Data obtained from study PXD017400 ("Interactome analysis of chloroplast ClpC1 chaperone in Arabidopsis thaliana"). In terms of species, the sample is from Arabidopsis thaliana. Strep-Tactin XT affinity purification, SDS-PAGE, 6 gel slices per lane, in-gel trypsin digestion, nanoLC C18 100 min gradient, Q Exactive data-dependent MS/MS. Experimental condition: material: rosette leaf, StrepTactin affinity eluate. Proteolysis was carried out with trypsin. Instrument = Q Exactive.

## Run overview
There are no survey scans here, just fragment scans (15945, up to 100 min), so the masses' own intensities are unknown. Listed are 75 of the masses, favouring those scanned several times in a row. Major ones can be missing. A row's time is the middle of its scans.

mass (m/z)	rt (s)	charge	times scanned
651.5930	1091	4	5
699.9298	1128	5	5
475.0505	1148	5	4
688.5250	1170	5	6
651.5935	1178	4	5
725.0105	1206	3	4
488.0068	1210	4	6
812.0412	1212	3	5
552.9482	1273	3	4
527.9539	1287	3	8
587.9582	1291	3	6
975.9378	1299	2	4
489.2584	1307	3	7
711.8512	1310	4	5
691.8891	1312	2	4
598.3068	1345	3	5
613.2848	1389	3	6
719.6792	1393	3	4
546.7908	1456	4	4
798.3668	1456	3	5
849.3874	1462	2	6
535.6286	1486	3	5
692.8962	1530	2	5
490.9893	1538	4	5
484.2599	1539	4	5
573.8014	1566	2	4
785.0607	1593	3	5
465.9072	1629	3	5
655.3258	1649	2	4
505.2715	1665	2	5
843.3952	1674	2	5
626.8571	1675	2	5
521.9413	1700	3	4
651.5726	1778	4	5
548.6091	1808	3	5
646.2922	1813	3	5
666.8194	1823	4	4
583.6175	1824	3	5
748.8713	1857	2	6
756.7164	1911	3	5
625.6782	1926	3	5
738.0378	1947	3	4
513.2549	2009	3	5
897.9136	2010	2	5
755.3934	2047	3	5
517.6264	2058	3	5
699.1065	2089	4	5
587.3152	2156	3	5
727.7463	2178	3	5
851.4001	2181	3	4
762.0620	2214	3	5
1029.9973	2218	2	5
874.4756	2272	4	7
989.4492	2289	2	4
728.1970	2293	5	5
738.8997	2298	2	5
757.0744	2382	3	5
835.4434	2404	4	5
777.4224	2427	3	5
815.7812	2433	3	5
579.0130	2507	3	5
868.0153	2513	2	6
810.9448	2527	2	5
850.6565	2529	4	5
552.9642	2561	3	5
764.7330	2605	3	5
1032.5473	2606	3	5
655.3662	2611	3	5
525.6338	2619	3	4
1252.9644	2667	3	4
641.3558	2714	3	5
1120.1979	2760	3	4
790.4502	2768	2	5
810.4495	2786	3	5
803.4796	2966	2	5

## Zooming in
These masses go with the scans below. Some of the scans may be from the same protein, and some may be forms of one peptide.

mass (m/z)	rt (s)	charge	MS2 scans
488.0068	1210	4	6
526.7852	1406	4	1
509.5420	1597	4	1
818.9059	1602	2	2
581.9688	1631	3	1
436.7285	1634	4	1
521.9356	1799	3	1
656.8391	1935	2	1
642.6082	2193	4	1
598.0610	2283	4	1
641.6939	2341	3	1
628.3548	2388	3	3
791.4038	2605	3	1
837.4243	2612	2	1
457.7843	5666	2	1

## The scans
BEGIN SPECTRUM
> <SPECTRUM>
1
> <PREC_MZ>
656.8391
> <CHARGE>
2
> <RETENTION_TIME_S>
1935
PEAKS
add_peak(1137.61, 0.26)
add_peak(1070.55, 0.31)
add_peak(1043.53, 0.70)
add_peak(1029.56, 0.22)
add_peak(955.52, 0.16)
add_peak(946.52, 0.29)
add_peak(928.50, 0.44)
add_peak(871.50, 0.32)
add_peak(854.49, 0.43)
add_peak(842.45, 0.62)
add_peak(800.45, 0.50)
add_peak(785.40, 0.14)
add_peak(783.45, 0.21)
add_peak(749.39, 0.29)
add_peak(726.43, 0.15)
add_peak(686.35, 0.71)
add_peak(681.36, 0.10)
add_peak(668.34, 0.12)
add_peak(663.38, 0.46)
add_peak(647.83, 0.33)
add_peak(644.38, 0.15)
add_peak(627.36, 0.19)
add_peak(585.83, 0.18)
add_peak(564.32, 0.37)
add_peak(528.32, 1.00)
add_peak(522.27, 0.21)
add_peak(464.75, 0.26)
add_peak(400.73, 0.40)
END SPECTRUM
Matched peaks: 686.35 -> y6, 785.40 -> y7, 842.45 -> y8, 955.52 -> y9, 1070.55 -> y10, 668.34 -> y6-H2O, 647.83 -> parent-H2O^2
Suggested sequence: EIDIGVPDEIGR
Match probability: 90%
Other possibilities: nothing close
Protein: Cell division control protein 48 homolog A (CDC48A, P54609) (or a close relative)

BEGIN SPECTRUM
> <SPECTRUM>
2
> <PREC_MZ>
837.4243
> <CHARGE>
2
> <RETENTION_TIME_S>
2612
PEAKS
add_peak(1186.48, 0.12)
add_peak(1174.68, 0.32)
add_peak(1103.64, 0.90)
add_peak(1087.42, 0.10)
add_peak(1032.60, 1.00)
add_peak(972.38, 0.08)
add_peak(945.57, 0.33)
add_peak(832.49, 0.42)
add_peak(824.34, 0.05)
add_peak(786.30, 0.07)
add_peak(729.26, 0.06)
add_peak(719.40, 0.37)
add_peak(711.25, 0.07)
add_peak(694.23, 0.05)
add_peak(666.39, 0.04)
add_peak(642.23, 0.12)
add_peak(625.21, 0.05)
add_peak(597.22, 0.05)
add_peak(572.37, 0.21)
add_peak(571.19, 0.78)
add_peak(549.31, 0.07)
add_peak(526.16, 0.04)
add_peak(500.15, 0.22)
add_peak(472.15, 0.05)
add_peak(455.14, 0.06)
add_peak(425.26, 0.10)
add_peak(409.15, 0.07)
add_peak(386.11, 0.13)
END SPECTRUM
Matched peaks: 425.26 -> y3, 719.40 -> y5, 832.49 -> y6, 945.57 -> y7, 1032.60 -> y8, 1103.64 -> y9, 1174.68 -> y10, 386.11 -> b3, 500.15 -> b4, 571.19 -> b5, 642.23 -> b6, 729.26 -> b7, 625.21 -> b6-NH3, 711.25 -> b7-H2O, 824.34 -> b8-H2O
Suggested sequence: [Gln->pyro-Glu]-QNC[Carbamidomethyl]NAASLLFFLHR
Match probability: 90%
Other possibilities: nothing close
Protein: AP-1 complex subunit mu-2 (AP1M2, O22715) (or a close relative)

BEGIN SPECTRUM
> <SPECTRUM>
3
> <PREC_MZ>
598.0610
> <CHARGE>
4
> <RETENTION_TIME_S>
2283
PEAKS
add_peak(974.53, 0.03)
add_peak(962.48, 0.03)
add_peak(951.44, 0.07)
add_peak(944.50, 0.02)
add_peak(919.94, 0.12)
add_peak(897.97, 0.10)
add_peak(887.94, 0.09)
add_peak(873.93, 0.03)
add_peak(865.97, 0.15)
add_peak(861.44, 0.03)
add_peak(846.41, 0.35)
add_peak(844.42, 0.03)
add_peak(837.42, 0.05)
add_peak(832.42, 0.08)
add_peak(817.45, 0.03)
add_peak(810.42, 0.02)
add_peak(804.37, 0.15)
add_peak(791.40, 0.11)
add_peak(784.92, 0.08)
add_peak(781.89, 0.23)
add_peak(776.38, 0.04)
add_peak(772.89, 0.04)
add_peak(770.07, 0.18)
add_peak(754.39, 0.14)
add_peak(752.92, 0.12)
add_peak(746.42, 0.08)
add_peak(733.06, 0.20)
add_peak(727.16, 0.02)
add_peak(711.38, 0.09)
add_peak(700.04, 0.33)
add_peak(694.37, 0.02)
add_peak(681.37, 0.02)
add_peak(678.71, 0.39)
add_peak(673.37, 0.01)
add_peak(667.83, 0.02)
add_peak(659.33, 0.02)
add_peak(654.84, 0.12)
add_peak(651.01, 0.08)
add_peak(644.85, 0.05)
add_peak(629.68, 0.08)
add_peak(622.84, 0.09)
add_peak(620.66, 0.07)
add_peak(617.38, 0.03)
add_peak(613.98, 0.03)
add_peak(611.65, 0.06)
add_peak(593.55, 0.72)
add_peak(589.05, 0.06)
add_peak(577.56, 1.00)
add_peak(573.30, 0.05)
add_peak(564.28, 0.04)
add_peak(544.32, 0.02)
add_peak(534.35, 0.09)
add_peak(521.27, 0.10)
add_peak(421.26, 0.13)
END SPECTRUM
Matched peaks: 534.35 -> y4, 681.37 -> y5, 810.42 -> y6, 654.84 -> y10^2, 711.38 -> y11^2, 784.92 -> y12^2, 897.97 -> y14^2, 651.01 -> y15^3, 700.04 -> y16^3, 754.39 -> y17^3, 617.38 -> y5-CH4SO, 746.42 -> y6-CH4SO, 974.53 -> y8-CH4SO, 622.84 -> y10-CH4SO^2, 752.92 -> y12-CH4SO^2, 865.97 -> y14-CH4SO^2, 804.37 -> b6-NH3, 951.44 -> b7-NH3, 781.89 -> b12-NH3^2, 846.41 -> b13-NH3^2, 919.94 -> b14-NH3^2, 593.55 -> parent-H2O^4
Suggested sequence: QYFRPEFLNRLDEM[Oxidation]IVFR
Match probability: 99%
Other possibilities: nothing close
Protein: Chaperone protein ClpC1, chloroplastic (CLPC1, Q9FI56) (or a close relative)

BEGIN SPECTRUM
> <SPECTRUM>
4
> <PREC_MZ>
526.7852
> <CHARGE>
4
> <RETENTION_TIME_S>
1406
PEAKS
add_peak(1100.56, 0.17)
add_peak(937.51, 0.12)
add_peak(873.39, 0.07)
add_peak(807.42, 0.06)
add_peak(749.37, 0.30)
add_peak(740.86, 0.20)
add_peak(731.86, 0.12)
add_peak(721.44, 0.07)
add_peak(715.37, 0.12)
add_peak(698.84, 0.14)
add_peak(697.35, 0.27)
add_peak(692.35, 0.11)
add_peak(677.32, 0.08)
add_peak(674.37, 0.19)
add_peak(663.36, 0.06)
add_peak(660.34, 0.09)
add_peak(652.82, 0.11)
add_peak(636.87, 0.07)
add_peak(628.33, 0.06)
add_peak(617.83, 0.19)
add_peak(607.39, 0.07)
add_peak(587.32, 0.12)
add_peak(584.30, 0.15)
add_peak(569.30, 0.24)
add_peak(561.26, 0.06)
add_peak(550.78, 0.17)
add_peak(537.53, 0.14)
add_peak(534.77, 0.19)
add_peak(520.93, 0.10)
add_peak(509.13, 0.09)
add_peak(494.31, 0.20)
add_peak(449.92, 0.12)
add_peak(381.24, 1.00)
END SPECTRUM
Matched peaks: 494.31 -> y4, 607.39 -> y5, 721.44 -> y6, 937.51 -> y8, 569.30 -> b5, 697.35 -> b6, 534.77 -> b9^2, 584.30 -> b10^2, 692.35 -> b12^2, 749.37 -> b13^2, 807.42 -> b7-H2O, 740.86 -> b13-NH3^2
Suggested sequence: TPEQLQKENVSENLIPHK
Match probability: 90%
Other possibilities: nothing close
Protein: Glucose-6-phosphate isomerase, cytosolic (PGIC, P34795)

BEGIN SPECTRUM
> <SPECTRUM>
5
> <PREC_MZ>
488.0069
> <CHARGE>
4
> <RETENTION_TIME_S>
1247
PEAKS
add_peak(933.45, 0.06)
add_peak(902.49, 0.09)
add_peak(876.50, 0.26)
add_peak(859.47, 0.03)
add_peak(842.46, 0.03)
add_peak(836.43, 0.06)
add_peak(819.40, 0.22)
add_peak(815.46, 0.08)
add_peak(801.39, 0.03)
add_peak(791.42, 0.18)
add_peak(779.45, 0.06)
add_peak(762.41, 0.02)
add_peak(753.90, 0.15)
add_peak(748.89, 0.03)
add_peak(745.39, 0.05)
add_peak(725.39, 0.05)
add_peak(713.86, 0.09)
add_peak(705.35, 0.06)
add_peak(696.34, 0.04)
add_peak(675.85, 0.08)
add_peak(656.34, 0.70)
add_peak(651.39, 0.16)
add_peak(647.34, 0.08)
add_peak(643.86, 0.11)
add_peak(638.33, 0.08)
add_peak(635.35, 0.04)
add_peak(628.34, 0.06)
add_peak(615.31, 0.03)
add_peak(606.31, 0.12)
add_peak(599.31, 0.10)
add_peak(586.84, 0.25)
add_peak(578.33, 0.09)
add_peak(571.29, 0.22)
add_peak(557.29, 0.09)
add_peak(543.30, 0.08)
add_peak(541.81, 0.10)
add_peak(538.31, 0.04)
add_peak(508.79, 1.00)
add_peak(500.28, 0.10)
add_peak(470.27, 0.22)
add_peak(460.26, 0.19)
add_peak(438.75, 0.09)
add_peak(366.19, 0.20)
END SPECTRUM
Matched peaks: 460.26 -> y8^2, 508.79 -> y9^2, 647.34 -> y11^2, 675.85 -> y12^2, 470.27 -> b4, 599.31 -> b5, 656.34 -> b6, 819.40 -> b7, 933.45 -> b8, 815.46 -> y7-NH3, 902.49 -> y8-NH3, 557.29 -> y10-NH3^2, 638.33 -> b6-H2O, 801.39 -> b7-H2O, 628.34 -> a6
Suggested sequence: RVVDEGYNPSYGARPLR
Match probability: 90%
Other possibilities: nothing close
Protein: Chaperone protein ClpC1, chloroplastic (CLPC1, Q9FI56)

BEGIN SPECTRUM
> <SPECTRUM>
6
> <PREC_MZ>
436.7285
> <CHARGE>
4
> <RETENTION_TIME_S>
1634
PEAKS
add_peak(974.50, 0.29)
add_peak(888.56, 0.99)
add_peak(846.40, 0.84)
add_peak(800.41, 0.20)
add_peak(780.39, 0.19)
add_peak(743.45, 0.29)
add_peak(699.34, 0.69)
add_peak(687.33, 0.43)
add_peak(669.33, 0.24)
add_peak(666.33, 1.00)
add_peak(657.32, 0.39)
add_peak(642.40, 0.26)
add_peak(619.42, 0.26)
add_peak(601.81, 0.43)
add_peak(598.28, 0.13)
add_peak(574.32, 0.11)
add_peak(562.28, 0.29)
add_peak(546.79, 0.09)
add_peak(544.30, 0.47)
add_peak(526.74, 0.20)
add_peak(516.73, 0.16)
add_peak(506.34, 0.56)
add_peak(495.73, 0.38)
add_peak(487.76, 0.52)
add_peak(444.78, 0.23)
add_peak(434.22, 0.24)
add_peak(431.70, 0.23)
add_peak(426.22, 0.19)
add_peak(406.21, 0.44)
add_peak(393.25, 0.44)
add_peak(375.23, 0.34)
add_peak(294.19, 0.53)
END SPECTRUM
Matched peaks: 434.22 -> y3, 562.28 -> y4, 699.34 -> y5, 846.40 -> y6, 974.50 -> y7, 487.76 -> y7^2, 544.30 -> y8^2, 601.81 -> y9^2, 666.33 -> y10^2, 780.39 -> y12^2, 657.32 -> y10-H2O^2
Suggested sequence: AIDLEDIKFHQC[Carbamidomethyl]VR
Match probability: 99%
Other possibilities: nothing close
Protein: AP-1 complex subunit mu-2 (AP1M2, O22715) (or a close relative)

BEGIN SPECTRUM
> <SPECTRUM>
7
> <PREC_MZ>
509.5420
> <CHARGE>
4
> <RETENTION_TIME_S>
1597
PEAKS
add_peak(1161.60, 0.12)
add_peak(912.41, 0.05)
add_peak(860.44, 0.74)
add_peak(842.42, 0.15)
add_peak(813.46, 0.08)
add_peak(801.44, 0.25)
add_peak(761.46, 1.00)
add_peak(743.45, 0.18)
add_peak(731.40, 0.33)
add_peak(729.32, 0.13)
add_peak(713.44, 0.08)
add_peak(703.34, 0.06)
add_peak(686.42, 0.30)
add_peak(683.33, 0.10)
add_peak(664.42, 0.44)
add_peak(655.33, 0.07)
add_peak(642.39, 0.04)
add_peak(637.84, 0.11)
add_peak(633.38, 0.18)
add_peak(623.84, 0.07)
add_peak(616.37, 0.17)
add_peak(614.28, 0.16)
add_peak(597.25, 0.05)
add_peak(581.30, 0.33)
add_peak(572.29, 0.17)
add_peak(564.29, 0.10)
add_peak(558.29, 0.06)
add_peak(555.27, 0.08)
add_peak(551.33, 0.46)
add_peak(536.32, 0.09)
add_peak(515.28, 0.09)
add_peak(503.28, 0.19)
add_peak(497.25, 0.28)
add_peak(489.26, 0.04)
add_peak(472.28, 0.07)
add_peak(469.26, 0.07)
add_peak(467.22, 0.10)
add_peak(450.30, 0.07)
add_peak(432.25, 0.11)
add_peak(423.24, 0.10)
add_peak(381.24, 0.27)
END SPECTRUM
Matched peaks: 551.33 -> y4, 664.42 -> y5, 761.46 -> y6, 381.24 -> y6^2, 813.46 -> b7, 1161.60 -> b10, 581.30 -> b10^2, 637.84 -> b11^2, 515.28 -> b9-H2O^2, 572.29 -> b10-H2O^2
Suggested sequence: KVNKVEDFSNLPLTFRK
Match probability: 90%
Other possibilities: nothing close
Protein: Radical SAM superfamily protein (At2g39670, F4IVY6)

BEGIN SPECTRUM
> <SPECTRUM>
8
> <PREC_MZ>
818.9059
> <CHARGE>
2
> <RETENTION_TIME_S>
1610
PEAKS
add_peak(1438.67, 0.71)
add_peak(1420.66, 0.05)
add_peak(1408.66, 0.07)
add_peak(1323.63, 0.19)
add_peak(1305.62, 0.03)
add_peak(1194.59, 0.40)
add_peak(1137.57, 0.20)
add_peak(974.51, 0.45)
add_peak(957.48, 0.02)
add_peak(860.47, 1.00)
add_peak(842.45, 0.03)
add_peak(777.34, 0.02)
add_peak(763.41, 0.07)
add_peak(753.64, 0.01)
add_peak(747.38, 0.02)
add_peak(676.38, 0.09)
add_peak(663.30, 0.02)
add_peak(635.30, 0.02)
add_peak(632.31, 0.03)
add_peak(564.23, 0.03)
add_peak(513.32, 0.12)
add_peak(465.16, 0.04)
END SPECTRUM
Matched peaks: 513.32 -> y5, 676.38 -> y6, 763.41 -> y7, 860.47 -> y8, 974.51 -> y9, 1137.57 -> y10, 1194.59 -> y11, 1323.63 -> y12, 1438.67 -> y13, 663.30 -> b6, 777.34 -> b7, 1408.66 -> b13, 842.45 -> y8-H2O, 957.48 -> y9-NH3, 1305.62 -> y12-H2O, 1420.66 -> y13-H2O, 635.30 -> a6, 465.16 -> int. DEGY, 632.31 -> int. PSYGAR
Suggested sequence: VVDEGYNPSYGARPL
Match probability: 99%
Other possibilities: nothing close
Protein: Chaperone protein ClpC1, chloroplastic (CLPC1, Q9FI56)

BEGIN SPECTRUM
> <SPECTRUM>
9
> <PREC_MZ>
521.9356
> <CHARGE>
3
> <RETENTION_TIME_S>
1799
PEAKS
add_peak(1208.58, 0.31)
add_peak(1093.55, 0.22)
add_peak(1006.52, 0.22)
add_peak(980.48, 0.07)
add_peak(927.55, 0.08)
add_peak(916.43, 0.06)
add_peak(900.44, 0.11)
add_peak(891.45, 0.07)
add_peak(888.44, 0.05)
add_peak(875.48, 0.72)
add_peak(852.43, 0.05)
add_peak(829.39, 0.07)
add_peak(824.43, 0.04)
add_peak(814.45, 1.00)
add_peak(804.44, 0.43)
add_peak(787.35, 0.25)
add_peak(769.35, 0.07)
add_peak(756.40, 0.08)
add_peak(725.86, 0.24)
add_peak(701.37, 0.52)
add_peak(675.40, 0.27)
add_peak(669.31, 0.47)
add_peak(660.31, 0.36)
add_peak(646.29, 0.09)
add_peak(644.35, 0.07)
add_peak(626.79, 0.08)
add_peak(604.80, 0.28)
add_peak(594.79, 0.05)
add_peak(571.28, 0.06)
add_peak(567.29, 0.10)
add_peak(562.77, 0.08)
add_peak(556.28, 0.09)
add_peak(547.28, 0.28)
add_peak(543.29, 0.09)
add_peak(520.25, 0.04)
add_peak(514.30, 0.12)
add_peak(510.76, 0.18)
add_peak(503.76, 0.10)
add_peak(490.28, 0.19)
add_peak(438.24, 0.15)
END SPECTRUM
Matched peaks: 490.28 -> y4, 675.40 -> y5, 804.44 -> y6, 875.48 -> y7, 438.24 -> y7^2, 1006.52 -> y8, 1093.55 -> y9, 547.28 -> y9^2, 1208.58 -> y10, 604.80 -> y10^2, 669.31 -> y11^2, 725.86 -> y12^2, 660.31 -> y11-H2O^2
Suggested sequence: LLEDSMAEK[Carbamidomethyl]MLAR
Match probability: 90%
Other possibilities: nothing close
Protein: Chaperone protein ClpC1, chloroplastic (CLPC1, Q9FI56)

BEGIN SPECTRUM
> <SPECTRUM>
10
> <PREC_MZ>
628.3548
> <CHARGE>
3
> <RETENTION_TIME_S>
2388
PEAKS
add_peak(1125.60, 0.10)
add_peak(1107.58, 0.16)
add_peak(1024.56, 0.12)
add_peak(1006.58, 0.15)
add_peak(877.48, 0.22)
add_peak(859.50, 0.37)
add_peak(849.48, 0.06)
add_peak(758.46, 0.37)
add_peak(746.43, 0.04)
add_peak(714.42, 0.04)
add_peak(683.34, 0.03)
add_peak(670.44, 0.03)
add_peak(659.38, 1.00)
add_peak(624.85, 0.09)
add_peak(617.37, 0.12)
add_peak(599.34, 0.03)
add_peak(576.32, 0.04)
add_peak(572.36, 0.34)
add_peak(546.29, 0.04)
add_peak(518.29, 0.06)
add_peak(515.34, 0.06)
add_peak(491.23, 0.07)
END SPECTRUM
Matched peaks: 515.34 -> y4, 572.36 -> y5, 659.38 -> y6, 758.46 -> y7, 859.50 -> y8, 1006.58 -> y9, 617.37 -> b5, 714.42 -> b6, 877.48 -> b7, 1024.56 -> b8, 1125.60 -> b9, 576.32 -> y10-H2O^2, 624.85 -> y11-H2O^2, 1107.58 -> b9-H2O
Suggested sequence: VKFEIPYFTVSGIQVR
Match probability: 99%
Other possibilities: nothing close
Protein: AP-1 complex subunit mu-2 (AP1M2, O22715)

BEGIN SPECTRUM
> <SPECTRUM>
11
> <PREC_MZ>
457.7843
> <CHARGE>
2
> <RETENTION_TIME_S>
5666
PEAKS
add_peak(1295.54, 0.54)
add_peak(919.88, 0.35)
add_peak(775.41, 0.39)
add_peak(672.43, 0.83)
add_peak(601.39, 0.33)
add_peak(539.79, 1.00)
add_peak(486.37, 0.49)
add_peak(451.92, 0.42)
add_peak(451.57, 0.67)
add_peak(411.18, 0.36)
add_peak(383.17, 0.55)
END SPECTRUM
Matched peaks: 486.37 -> y4, 601.39 -> y5, 672.43 -> y6, 411.18 -> b4-H2O
Suggested sequence: EIADILLK
Match probability: 90%
Other possibilities: nothing close
Protein: Chaperone protein ClpC1, chloroplastic (CLPC1, Q9FI56)

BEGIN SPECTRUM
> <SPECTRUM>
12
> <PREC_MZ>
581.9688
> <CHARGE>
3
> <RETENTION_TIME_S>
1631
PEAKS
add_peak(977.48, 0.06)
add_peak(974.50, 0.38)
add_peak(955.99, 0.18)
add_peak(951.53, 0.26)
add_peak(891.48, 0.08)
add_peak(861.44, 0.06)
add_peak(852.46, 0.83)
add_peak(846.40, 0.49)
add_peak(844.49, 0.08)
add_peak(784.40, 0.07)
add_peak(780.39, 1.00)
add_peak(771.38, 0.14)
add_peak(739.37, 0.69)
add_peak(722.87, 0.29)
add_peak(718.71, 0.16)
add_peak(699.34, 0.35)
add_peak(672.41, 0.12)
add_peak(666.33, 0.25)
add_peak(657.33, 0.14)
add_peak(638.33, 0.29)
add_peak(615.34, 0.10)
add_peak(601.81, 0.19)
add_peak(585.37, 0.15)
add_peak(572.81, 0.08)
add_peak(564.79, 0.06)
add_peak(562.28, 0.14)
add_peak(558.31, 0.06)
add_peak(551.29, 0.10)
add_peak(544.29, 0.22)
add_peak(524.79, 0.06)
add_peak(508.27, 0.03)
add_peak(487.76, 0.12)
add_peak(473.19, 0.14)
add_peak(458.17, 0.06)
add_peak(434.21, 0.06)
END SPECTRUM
Same neutral mass as scan 6, in a different charge state and at about the same time. The peaks in common include that scan's y4, y5, y6, y7, y8^2, y9^2, y10^2 and y12^2.
Matched peaks: 562.28 -> y4, 699.34 -> y5, 846.40 -> y6, 974.50 -> y7, 544.29 -> y8^2, 601.81 -> y9^2, 666.33 -> y10^2, 722.87 -> y11^2, 780.39 -> y12^2, 657.33 -> y10-H2O^2, 771.38 -> y12-H2O^2, 473.19 -> int. DLED
Suggested sequence: AIDLEDIKFHQC[Carbamidomethyl]VR
Match probability: 99%
Other possibilities: nothing close
Protein: AP-1 complex subunit mu-2 (AP1M2, O22715) (or a close relative)

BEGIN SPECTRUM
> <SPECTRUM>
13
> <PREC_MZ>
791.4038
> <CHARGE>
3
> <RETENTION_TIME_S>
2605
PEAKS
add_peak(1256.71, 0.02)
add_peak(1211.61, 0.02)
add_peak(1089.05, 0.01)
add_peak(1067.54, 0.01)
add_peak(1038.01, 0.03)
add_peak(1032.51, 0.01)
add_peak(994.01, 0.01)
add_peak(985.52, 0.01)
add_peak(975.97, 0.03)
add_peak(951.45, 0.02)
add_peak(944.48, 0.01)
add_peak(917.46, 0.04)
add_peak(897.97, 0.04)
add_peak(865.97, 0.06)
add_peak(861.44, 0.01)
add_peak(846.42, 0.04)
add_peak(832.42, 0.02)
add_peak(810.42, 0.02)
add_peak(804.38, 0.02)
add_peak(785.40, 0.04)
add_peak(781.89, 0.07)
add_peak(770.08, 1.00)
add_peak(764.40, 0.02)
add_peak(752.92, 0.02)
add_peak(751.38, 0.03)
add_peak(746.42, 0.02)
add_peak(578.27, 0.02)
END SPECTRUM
Matched peaks: 810.42 -> y6, 897.97 -> y14^2, 578.27 -> b4, 804.38 -> b6, 951.45 -> b7, 781.89 -> b12^2, 846.42 -> b13^2, 746.42 -> y6-CH4SO, 865.97 -> y14-CH4SO^2, 770.08 -> parent-CH4SO^3, 785.40 -> parent-H2O^3
Suggested sequence: [Gln->pyro-Glu]-QYFRPEFLNRLDEM[Oxidation]IVFR
Match probability: 90%
Other possibilities: nothing close
Protein: Chaperone protein ClpC1, chloroplastic (CLPC1, Q9FI56) (or a close relative)

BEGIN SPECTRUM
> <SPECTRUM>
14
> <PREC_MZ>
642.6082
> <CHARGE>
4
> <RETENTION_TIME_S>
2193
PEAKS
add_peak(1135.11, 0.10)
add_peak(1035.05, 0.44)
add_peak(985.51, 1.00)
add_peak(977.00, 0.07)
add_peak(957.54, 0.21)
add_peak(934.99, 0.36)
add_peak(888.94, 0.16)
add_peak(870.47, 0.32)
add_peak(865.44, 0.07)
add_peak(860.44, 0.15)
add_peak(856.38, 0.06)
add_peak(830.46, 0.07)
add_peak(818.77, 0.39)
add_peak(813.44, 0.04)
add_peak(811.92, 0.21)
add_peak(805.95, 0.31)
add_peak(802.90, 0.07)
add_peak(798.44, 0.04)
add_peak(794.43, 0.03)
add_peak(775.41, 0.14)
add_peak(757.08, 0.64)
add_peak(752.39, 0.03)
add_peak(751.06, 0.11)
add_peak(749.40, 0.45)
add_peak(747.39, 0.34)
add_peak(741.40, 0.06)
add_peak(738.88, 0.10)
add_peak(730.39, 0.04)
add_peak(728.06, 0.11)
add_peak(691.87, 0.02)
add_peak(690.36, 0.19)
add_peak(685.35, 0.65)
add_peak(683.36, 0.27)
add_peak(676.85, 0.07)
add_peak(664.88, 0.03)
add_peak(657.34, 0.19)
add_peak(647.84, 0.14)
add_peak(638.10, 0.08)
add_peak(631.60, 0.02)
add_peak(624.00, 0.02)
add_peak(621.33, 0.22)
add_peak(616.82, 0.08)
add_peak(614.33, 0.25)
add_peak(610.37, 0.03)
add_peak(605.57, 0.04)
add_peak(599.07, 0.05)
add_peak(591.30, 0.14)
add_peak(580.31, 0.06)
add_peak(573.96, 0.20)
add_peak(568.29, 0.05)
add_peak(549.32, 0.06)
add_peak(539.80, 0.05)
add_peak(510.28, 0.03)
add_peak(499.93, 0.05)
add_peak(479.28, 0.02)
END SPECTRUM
Matched peaks: 549.32 -> y4, 775.41 -> y6, 539.80 -> y8^2, 621.33 -> y9^2, 685.35 -> y10^2, 749.40 -> y11^2, 499.93 -> y11^3, 805.95 -> y12^2, 870.47 -> y13^2, 934.99 -> y14^2, 985.51 -> y15^2, 657.34 -> y15^3, 1035.05 -> y16^2, 690.36 -> y16^3, 728.06 -> y17^3, 1135.11 -> y18^2, 757.08 -> y18^3, 818.77 -> y19^3, 614.33 -> y19^4, 957.54 -> b8, 798.44 -> b19^3, 676.85 -> y10-NH3^2, 977.00 -> y15-NH3^2, 638.10 -> parent-H2O^4
Suggested sequence: IK[Carbamidomethyl]SLVTEELKQYFRPEFLNR
Match probability: 80%
Other possibilities: [Carbamidomethyl]-IKSLVTEELKQYFRPEFLNR 5%
Positional isomers that this scan does not fully resolve.
Protein: Chaperone protein ClpC1, chloroplastic (CLPC1, Q9FI56) (or a close relative)

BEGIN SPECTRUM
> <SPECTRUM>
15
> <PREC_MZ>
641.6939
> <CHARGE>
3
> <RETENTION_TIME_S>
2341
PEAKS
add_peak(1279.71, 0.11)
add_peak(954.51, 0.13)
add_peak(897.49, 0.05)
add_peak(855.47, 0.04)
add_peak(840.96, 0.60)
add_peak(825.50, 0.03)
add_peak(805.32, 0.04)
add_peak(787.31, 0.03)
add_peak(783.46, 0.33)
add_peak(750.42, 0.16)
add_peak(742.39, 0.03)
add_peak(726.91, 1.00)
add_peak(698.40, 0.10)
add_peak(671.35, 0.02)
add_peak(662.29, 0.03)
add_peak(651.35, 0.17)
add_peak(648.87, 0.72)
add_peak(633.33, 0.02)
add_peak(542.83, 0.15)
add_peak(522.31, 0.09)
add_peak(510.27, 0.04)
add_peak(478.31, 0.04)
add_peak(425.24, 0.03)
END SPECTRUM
Matched peaks: 478.31 -> y8^2, 542.83 -> y9^2, 648.87 -> y11^2, 698.40 -> y12^2, 726.91 -> y13^2, 783.46 -> y14^2, 840.96 -> y15^2, 825.50 -> y7-NH3, 1279.71 -> y11-NH3, 510.27 -> b5-H2O
Suggested sequence: EIDIGVPDEIGRLEVLR
Match probability: 90%
Other possibilities: nothing close
Protein: Cell division control protein 48 homolog A (CDC48A, P54609) (or a close relative)

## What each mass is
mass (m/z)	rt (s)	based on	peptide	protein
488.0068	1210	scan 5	RVVDEGYNPSYGARPLR	CLPC1
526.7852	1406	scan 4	TPEQLQKENVSENLIPHK	PGIC
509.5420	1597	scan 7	KVNKVEDFSNLPLTFRK	Radical SAM superfamily protein (F4IVY6)
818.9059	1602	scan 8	VVDEGYNPSYGARPL	CLPC1
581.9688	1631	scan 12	AIDLEDIKFHQC[Carbamidomethyl]VR	AP1M2 (or a close relative)
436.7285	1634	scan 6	AIDLEDIKFHQC[Carbamidomethyl]VR	AP1M2 (or a close relative)
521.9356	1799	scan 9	LLEDSMAEK[Carbamidomethyl]MLAR	CLPC1
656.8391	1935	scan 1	EIDIGVPDEIGR	CDC48A (or a close relative)
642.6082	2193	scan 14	IK[Carbamidomethyl]SLVTEELKQYFRPEFLNR (site uncertain)	CLPC1 (or a close relative)
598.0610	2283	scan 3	QYFRPEFLNRLDEM[Oxidation]IVFR	CLPC1 (or a close relative)
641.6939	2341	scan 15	EIDIGVPDEIGRLEVLR	CDC48A (or a close relative)
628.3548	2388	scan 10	VKFEIPYFTVSGIQVR	AP1M2
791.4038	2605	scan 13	[Gln->pyro-Glu]-QYFRPEFLNRLDEM[Oxidation]IVFR	CLPC1 (or a close relative)
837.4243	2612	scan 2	[Gln->pyro-Glu]-QNC[Carbamidomethyl]NAASLLFFLHR	AP1M2 (or a close relative)
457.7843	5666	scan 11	EIADILLK	CLPC1

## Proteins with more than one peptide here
- Scans 1 and 15: 2 peptides of Cell division control protein 48 homolog A (CDC48A, P54609). These scans cover residues 369-385 of its 809 residues. Each could also come from a close relative.
- Scans 2, 6, 10 and 12: 3 peptides of AP-1 complex subunit mu-2 (AP1M2, O22715). These scans cover residues 76-89, 233-246 and 383-398 of its 428 residues. 2 of the peptides could also come from a close relative.
- Scans 3, 5, 8, 9, 11, 13 and 14: 6 peptides of Chaperone protein ClpC1, chloroplastic (CLPC1, Q9FI56). These scans cover residues 788-815, 824-831, 853-869 and 875-887 of its 929 residues. 2 of the peptides could also come from a close relative.